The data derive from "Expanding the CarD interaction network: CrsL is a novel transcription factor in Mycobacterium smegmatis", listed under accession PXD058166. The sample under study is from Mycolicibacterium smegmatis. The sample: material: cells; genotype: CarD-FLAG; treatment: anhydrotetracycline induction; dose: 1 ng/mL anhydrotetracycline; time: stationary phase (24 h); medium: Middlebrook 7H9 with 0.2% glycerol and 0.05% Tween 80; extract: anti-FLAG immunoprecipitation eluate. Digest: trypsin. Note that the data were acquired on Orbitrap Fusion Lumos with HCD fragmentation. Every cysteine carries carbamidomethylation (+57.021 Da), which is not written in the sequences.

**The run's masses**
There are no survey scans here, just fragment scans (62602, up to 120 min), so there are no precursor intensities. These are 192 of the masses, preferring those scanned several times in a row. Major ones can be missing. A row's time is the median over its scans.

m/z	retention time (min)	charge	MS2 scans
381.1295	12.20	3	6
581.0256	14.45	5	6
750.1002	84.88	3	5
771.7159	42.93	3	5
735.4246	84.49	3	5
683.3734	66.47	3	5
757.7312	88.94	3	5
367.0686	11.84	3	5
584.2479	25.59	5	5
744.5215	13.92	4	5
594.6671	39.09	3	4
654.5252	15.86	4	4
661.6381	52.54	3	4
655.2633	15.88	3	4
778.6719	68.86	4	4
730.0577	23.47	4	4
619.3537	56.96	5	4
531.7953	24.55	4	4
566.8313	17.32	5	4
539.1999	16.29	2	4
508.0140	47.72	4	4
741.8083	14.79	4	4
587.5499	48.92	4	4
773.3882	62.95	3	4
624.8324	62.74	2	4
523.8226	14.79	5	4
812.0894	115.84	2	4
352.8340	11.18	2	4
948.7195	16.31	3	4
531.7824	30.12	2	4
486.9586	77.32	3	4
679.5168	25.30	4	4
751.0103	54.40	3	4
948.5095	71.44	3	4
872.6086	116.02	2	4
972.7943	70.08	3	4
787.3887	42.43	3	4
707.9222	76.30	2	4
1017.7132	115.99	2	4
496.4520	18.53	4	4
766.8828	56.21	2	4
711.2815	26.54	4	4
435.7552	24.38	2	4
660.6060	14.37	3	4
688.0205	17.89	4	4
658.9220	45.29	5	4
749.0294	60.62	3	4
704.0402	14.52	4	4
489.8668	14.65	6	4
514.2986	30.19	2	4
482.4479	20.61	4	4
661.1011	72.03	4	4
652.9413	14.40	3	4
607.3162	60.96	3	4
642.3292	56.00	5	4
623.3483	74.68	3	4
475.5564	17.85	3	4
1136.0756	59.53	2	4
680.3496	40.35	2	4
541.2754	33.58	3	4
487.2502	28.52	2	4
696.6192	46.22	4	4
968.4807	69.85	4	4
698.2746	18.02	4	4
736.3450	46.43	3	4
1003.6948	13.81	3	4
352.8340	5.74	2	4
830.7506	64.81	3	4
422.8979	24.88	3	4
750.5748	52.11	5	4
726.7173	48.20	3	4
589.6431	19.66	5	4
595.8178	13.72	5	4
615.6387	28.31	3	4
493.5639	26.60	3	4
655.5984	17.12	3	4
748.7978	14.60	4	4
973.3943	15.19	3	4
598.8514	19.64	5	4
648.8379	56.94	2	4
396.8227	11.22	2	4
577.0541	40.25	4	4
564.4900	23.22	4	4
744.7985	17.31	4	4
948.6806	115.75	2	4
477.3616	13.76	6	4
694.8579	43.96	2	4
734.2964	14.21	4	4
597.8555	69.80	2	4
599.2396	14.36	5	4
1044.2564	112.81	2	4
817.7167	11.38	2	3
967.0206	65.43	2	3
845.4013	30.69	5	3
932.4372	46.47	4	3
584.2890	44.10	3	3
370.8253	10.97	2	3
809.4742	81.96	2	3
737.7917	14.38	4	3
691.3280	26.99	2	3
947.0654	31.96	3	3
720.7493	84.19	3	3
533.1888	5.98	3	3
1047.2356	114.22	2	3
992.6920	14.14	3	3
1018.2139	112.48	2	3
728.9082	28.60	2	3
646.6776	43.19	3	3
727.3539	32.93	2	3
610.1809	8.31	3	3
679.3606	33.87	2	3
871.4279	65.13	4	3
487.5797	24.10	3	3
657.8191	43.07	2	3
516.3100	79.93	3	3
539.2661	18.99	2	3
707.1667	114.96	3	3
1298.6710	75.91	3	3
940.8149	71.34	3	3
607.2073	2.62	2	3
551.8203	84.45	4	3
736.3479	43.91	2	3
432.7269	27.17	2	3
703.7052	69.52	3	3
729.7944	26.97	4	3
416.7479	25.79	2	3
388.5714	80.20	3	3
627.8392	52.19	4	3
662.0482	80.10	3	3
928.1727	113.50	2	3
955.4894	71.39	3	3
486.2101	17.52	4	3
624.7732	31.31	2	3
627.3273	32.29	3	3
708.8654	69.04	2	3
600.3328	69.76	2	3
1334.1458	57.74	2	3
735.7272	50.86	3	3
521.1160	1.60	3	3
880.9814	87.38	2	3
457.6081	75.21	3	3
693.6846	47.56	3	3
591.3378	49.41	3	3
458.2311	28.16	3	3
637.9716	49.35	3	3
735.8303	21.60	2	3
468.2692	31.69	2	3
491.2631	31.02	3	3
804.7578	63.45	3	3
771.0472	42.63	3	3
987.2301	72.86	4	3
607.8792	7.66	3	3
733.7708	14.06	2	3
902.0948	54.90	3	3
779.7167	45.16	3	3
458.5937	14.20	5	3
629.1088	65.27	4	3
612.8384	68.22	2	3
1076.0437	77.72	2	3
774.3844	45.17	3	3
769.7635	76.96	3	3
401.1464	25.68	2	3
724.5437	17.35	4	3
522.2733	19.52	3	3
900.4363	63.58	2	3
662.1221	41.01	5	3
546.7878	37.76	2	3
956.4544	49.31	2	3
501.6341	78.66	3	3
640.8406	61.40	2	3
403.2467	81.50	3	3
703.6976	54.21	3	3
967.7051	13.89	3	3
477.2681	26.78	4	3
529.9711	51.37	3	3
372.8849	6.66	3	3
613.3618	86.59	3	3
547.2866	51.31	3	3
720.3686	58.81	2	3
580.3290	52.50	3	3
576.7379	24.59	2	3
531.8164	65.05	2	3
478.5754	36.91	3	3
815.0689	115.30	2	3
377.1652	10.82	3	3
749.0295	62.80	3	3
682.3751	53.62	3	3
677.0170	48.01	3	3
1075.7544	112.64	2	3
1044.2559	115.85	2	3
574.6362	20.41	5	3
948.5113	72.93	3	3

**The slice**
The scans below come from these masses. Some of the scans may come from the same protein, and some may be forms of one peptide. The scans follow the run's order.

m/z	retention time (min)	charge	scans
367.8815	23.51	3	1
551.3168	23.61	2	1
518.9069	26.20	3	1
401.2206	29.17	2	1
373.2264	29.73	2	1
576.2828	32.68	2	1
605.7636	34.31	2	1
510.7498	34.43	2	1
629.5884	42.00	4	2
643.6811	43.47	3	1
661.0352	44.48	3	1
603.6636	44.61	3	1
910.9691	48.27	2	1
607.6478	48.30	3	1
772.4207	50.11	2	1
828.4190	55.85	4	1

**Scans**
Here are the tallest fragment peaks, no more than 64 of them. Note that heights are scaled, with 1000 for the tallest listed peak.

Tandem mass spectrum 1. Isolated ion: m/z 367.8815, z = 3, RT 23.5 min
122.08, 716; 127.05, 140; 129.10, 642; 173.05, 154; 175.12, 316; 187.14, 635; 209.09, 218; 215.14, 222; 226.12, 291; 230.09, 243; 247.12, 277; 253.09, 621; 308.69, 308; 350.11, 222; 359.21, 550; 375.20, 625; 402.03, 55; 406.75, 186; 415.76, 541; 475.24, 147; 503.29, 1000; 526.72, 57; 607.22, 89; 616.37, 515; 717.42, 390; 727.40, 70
Peptide: DGVLTIKAER - high, 99%
Fragment annotation:
173.05	b2
175.12	y1
187.14	LT-CO internal
215.14	LT internal
308.69	y5(2+)
359.21	y6(2+)
375.20	y3
406.75	y7-H2O(2+)
415.76	y7(2+)
503.29	y4
616.37	y5
717.42	y6

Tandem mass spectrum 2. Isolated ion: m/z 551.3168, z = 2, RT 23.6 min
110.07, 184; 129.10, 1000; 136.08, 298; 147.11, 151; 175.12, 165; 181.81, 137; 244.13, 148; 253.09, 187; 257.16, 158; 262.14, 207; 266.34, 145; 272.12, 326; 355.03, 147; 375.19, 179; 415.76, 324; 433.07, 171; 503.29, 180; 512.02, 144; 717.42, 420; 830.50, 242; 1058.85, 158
Same neutral mass as scan 1, at another charge and at about the same time. The peaks in common include that scan's y1, y3, y4, y6 and y7(2+).
Peptide: DGVLTIKAER - high, 99%
Fragment annotation:
175.12	y1
244.13	a3
272.12	b3
375.19	y3
415.76	y7(2+)
503.29	y4
717.42	y6
830.50	y7

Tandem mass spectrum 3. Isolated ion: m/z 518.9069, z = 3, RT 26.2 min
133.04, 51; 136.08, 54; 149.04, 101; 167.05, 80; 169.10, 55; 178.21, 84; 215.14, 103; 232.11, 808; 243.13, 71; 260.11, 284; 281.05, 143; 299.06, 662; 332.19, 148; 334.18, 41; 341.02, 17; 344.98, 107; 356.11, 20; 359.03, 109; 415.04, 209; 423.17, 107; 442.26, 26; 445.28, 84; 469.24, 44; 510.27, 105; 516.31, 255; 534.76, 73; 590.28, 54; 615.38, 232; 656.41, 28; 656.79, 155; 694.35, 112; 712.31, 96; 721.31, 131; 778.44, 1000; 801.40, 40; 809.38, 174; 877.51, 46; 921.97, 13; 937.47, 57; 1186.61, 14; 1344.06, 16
Peptide: IEDEMKDGGYELR - high, 99%
Fragment annotation:
136.08	immonium Y
215.14	a2
243.13	b2
469.24	y8(2+)
534.76	y9(2+)
590.28	y10-H2O(2+)
656.79	y11(2+)
694.35	y6
712.31	y12-H2O(2+)
721.31	y12(2+)
809.38	y7
937.47	y8
Probably mixed in: CVYVAIGQK, 2+, precursor 519.28. Ions: b2 260.11, y3 332.19, b3 423.17, y4 445.28, y5 516.31, y6 615.38, y7 778.44, y8 877.51

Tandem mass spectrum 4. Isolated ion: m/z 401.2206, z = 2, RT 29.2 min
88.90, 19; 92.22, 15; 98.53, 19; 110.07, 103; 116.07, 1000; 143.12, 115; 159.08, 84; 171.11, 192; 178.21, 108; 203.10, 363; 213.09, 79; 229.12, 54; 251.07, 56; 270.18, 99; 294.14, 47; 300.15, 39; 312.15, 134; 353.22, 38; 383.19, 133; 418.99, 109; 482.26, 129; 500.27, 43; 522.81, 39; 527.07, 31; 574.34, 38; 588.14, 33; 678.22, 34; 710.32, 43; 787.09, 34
Peptide: VAVETVSP - fairly high, 85%; another sequence or form - very low, 15%
Fragment annotation:
116.07	y1
143.12	a2
171.11	b2
203.10	y2
229.12	VE internal
270.18	b3
300.15	AVE internal
482.26	b5-H2O
500.27	b5

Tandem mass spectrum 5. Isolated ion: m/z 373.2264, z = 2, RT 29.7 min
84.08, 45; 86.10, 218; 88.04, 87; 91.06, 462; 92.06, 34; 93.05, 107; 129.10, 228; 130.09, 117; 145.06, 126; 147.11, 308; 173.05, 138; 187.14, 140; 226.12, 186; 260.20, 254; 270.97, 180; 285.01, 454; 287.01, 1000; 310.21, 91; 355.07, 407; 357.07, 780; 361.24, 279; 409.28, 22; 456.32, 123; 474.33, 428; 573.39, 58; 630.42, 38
Against scan 2, the neutral mass is about 356.18 Da lighter. Moved by the same mass: that scan's y4 to 147.11 (y1 here), y6 to 361.24 (y3 here), y7 to 474.33 (y4 here).
Peptide: DGVLTIK - high, 99%
Fragment annotation:
84.08	immonium K-NH3
86.10	immonium L/I
88.04	a1
129.10	y1-H2O
130.09	y1-NH3
145.06	a2
147.11	y1
173.05	b2
260.20	y2
361.24	y3
456.32	y4-H2O
474.33	y4
573.39	y5
630.42	y6

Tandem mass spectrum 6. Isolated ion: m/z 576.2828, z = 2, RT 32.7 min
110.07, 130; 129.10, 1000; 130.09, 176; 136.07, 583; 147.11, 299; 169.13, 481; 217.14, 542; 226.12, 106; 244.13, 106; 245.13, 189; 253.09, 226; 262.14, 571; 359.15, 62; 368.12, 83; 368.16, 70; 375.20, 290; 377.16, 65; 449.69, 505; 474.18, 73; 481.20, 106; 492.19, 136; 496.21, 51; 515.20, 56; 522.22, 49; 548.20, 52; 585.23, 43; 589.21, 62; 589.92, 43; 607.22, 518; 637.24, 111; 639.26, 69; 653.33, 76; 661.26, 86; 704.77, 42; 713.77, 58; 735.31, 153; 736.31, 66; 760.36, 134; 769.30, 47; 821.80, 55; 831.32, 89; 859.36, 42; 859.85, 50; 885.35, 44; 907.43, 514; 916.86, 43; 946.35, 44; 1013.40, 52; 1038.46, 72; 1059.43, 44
Peptide: LMFEQQPMK - high, 99%
Fragment annotation:
129.10	y1-H2O
130.09	y1-NH3
147.11	y1
217.14	a2
245.13	b2
375.20	y3
760.36	y6
907.43	y7
1038.46	y8

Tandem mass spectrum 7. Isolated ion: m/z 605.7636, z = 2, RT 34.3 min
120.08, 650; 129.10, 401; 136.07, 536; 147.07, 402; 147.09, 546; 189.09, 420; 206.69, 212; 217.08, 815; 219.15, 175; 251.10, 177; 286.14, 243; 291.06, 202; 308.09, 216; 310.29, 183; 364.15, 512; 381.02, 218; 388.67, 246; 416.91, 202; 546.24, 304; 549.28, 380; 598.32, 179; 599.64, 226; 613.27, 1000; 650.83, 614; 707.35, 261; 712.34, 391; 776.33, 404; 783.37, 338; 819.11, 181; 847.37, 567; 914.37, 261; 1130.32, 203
Peptide: SEFAYGSFM[Oxidation]R - fairly high, 90%
Fragment annotation:
120.08	immonium F
136.07	immonium Y
189.09	a2
217.08	b2
364.15	b3
388.67	y6(2+)
549.28	y5-CH4SO
613.27	y5
712.34	y6-CH4SO
776.33	y6
783.37	y7-CH4SO
847.37	y7

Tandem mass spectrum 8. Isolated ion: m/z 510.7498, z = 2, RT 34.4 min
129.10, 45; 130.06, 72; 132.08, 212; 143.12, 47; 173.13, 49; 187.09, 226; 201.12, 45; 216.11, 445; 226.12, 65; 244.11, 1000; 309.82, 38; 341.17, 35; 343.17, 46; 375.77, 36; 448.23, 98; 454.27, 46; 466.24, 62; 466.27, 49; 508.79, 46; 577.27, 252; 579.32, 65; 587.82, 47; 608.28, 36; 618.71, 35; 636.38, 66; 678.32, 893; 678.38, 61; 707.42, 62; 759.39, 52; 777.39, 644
Peptide: GWVTECLR - high, 99%
Fragment annotation:
173.13	VT-CO internal
201.12	VT internal
216.11	a2
244.11	b2
343.17	b3
448.23	y3
577.27	y4
678.32	y5
759.39	y6-H2O
777.39	y6
Probably mixed in: IHNTLVGIQGGEIAAVYRK, 4+, precursor 510.54. Ions: b4 466.24, y3 466.27, b5 579.32, y5 636.38, y6 707.42

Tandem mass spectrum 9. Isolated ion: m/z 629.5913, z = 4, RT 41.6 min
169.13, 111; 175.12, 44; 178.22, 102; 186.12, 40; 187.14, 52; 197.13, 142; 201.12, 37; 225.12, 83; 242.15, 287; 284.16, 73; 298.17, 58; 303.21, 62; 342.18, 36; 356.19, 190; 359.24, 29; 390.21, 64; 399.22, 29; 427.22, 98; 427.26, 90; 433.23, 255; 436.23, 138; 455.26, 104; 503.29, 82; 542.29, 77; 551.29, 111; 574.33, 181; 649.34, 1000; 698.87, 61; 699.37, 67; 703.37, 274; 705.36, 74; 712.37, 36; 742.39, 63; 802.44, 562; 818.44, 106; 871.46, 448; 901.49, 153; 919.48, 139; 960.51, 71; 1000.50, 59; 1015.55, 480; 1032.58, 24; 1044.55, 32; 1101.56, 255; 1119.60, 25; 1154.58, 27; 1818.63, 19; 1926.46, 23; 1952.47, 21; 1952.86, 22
Peptide: AGYDKGILTISVPVTEPEAAAEKR - high, 98%
Fragment annotation:
169.13	VP-CO internal
175.12	y1
186.12	KG internal
197.13	VP internal
201.12	IS internal
284.16	SVP internal
298.17	PVT internal
303.21	y2
427.22	PVTE internal
433.23	y12(3+)
436.23	y8(2+)
503.29	y4
574.33	y5
649.34	y12(2+)
698.87	y13(2+)
699.37	y13(2+) isotope
705.36	b7
742.39	y14(2+)
818.44	b8
871.46	y8
919.48	b9
1000.50	y9
1015.55	b10-NH3
1032.58	b10
1119.60	b11
Probably mixed in: LQNVVEALTNR, 2+, precursor 628.85. Ions: b2 242.15, b3 356.19, y3 390.21, b4 455.26, y6 703.37, y7 802.44

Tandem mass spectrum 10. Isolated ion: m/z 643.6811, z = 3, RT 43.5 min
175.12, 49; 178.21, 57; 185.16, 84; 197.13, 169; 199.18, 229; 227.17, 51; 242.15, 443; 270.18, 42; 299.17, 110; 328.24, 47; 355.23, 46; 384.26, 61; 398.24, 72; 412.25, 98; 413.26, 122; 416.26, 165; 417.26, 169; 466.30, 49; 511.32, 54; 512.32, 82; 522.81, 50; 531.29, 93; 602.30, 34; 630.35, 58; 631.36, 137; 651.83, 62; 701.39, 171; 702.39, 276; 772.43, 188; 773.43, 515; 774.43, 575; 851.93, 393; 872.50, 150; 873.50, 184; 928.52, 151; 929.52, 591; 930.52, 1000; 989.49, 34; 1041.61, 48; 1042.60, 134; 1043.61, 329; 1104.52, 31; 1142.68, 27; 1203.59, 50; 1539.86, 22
Peptide: LITGIEVVDEATQRDAAK - fairly high, 90%
Fragment annotation:
199.18	a2
227.17	b2
602.30	y11(2+)
651.83	y12(2+)
851.93	y16(2+)
989.49	y9
1104.52	y10
1203.59	y11

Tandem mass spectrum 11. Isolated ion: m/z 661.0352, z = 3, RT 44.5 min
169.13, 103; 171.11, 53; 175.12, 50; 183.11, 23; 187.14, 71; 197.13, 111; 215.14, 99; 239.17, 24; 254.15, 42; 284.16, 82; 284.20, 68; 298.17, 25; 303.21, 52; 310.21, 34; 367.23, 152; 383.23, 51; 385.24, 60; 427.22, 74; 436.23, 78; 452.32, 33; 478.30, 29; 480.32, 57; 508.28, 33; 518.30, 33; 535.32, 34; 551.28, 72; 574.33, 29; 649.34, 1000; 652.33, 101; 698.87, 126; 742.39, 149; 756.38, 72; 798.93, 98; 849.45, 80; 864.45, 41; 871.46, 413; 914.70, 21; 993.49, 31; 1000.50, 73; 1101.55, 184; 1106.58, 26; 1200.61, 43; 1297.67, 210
Against scan 9, this peptide measures about 534.25 Da lighter. The peaks in common include that scan's y2, y5, y8, y8(2+), y9, y12(2+), y13(2+) and y14(2+).
Peptide: GILTISVPVTEPEAAAEKR - high, 99%
Fragment annotation:
169.13	VP-CO internal
171.11	b2
175.12	y1
187.14	LT-CO internal
197.13	VP internal
215.14	LT internal
284.16	SVP internal
284.20	b3
298.17	PVT internal
303.21	y2
367.23	b4-H2O
383.23	SVPV internal
385.24	b4
427.22	PVTE internal
436.23	y8(2+)
480.32	b5-H2O
551.28	y10(2+)
574.33	y5
649.34	y12(2+)
698.87	y13(2+)
742.39	y14(2+)
798.93	y15(2+)
849.45	y16(2+)
871.46	y8
1000.50	y9
1101.55	y10
1200.61	y11
1297.67	y12

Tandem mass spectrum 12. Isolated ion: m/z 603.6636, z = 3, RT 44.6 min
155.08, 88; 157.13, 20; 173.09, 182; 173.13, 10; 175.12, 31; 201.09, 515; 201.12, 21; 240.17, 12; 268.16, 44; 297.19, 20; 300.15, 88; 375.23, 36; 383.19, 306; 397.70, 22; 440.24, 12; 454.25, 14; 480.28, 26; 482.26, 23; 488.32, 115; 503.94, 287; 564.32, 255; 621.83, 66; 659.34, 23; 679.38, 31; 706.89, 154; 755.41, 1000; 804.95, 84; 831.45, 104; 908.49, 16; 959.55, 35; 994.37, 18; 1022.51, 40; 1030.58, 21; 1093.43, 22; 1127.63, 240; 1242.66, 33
Peptide: AEVPGIDPAKDIDITVR - high, 99%
Fragment annotation:
155.08	PG internal
173.09	a2
173.13	TV-CO internal
175.12	y1
201.09	b2
201.12	TV internal
268.16	PGI internal
297.19	PAK internal
300.15	b3
375.23	y3
383.19	EVPG internal
480.28	y8(2+)
488.32	y4
503.94	y14(3+)
564.32	y10(2+)
621.83	y11(2+)
706.89	y13(2+)
755.41	y14(2+)
804.95	y15(2+)
831.45	y7
959.55	y8
1030.58	y9
1127.63	y10
1242.66	y11

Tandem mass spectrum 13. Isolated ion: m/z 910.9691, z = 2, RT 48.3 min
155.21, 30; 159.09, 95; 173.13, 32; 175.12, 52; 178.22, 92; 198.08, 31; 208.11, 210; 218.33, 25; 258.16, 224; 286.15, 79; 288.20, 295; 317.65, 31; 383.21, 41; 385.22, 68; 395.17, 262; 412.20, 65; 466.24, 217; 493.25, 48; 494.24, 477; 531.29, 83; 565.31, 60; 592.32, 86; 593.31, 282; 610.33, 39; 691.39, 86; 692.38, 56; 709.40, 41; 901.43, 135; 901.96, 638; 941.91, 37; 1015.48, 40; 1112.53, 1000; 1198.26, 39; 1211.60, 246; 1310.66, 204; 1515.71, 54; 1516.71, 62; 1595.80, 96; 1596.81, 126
Peptide: QPWVVVPNPTGDQDIR - high, 99%
Fragment annotation:
159.09	immonium W
175.12	y1
208.11	b2-H2O
258.16	WV-CO internal
286.15	WV internal
288.20	y2
383.21	PWV internal
385.22	y3-H2O
395.17	b3-NH3
412.20	b3
493.25	b4-H2O
494.24	b4-NH3
531.29	y4
592.32	b5-H2O
593.31	b5-NH3
610.33	b5
691.39	b6-H2O
709.40	b6
901.43	y8
901.96	precursor-H2O(2+)
1015.48	y9
1112.53	y10
1211.60	y11
1310.66	y12
1515.71	b14-H2O
1516.71	b14-NH3
1595.80	y14
1596.81	y14 isotope

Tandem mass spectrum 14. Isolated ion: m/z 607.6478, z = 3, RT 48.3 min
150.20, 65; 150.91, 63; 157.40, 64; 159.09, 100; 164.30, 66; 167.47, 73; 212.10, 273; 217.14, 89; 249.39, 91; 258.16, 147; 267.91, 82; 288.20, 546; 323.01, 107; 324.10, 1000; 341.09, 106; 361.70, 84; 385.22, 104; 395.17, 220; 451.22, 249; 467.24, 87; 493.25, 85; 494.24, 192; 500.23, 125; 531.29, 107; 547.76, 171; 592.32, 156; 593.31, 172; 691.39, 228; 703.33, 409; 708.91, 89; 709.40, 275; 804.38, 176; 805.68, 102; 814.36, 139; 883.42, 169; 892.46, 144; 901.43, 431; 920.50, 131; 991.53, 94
Same neutral mass as scan 13, at another charge and at about the same time. The peaks in common include scan 13's b6, y2, y4 and y8.
Peptide: QPWVVVPNPTGDQDIR - fairly high, 90%
Fragment annotation:
159.09	immonium W
212.10	PN internal
288.20	y2
385.22	WVV internal
395.17	b3-NH3
451.22	y8(2+)
493.25	b4-H2O
494.24	b4-NH3
531.29	y4
547.76	y10-H2O(2+)
592.32	b5-H2O
593.31	b5-NH3
691.39	b6-H2O
703.33	y6
709.40	b6
804.38	y7
883.42	y8-H2O
901.43	y8
920.50	b8

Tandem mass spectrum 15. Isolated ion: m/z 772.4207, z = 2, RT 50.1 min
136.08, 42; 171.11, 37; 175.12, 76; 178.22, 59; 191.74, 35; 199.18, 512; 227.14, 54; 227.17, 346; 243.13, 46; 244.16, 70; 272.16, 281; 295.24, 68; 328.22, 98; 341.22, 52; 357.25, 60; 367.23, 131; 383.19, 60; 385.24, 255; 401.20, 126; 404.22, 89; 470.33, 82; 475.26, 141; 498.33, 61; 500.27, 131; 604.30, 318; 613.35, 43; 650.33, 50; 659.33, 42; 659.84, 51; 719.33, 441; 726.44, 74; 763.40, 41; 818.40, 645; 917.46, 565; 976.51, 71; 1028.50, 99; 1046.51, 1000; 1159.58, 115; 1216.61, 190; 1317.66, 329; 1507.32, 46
Compared with scan 10, the neutral mass is about 385.19 Da lighter. Shared peaks include scan 10's b2. Moved by the same mass, divided by the ion's charge: scan 10's y9 to 604.30 (y5 here), y10 to 719.33 (y6 here), y11 to 818.40 (y7 here), y16(2+) to 659.33 (y12(2+) here).
Peptide: LITGIEVVDEATQR - high, 99%
Fragment annotation:
171.11	GI internal
175.12	y1
199.18	a2
227.17	b2
243.13	IE internal
272.16	ITG internal
328.22	b3
357.25	a4
367.23	b4-H2O
385.24	b4
401.20	TGIE internal
404.22	y3
470.33	a5
475.26	y4
498.33	b5
604.30	y5
650.33	y12-H2O(2+)
659.33	y12(2+)
659.84	y12(2+) isotope
719.33	y6
726.44	b7
763.40	precursor-H2O(2+)
818.40	y7
917.46	y8
1028.50	y9-H2O
1046.51	y9
1159.58	y10
1216.61	y11
1317.66	y12

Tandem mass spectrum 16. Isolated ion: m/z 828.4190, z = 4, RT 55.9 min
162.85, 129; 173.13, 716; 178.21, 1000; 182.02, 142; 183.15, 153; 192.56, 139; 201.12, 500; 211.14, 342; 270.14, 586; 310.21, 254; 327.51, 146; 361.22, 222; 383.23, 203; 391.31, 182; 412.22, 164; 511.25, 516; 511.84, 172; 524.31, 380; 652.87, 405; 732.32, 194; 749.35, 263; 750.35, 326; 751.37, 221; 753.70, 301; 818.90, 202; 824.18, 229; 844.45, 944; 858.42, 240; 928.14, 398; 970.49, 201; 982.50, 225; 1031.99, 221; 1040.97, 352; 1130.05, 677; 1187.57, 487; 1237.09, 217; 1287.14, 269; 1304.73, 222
Peptide: GLGTEAPLVVDPVCASMHGDPLLHPSALDSVR - fairly high, 90%
Fragment annotation:
310.21	PLV internal
361.22	y3
511.25	b6-H2O
524.31	PLVVD internal
652.87	y12(2+)
753.70	y21(3+)
844.45	y8
928.14	y26(3+)
1031.99	y19(2+)
1130.05	y21(2+)
1187.57	y22(2+)
1237.09	y23(2+)
1304.73	y12

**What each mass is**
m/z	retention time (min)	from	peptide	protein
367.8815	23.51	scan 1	DGVLTIKAER	hspX
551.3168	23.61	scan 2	DGVLTIKAER	hspX
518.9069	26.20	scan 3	IEDEMKDGGYELR	hspX
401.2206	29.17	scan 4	VAVETVSP	hspX
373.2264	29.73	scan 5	DGVLTIK	hspX
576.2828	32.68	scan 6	LMFEQQPMK	Cytochrome D ubiquinol oxidase subunit 1 (A0QXA8)
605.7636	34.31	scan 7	SEFAYGSFM[Oxidation]R	hspX
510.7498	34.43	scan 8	GWVTECLR	thiD
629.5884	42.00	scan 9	AGYDKGILTISVPVTEPEAAAEKR	hspX
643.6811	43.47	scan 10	LITGIEVVDEATQRDAAK	thiD
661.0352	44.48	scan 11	GILTISVPVTEPEAAAEKR	hspX
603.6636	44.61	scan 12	AEVPGIDPAKDIDITVR	hspX
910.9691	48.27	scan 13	QPWVVVPNPTGDQDIR	Cytochrome D ubiquinol oxidase subunit 1 (A0QXA8)
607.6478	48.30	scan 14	QPWVVVPNPTGDQDIR	Cytochrome D ubiquinol oxidase subunit 1 (A0QXA8)
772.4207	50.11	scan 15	LITGIEVVDEATQR	thiD
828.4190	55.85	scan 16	GLGTEAPLVVDPVCASMHGDPLLHPSALDSVR	thiD

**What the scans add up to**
- Scans 1, 2, 3, 4, 5, 7, 9, 11 and 12: 8 peptides of Heat shock protein hspX (hspX, I7FFV0). These scans cover residues 41-80, 90-99 and 114-145 of its 145 residues.
- Scans 6, 13 and 14: 2 peptides of Cytochrome D ubiquinol oxidase subunit 1 (MSMEG_3233, A0QXA8). These scans cover residues 252-260 and 402-417 of its 487 residues.
- Scans 8, 10, 15 and 16: 4 peptides of Hydroxymethylpyrimidine/phosphomethylpyrimidine kinase (thiD, A0QQP1). These scans cover residues 106-137, 156-173 and 249-256 of its 278 residues.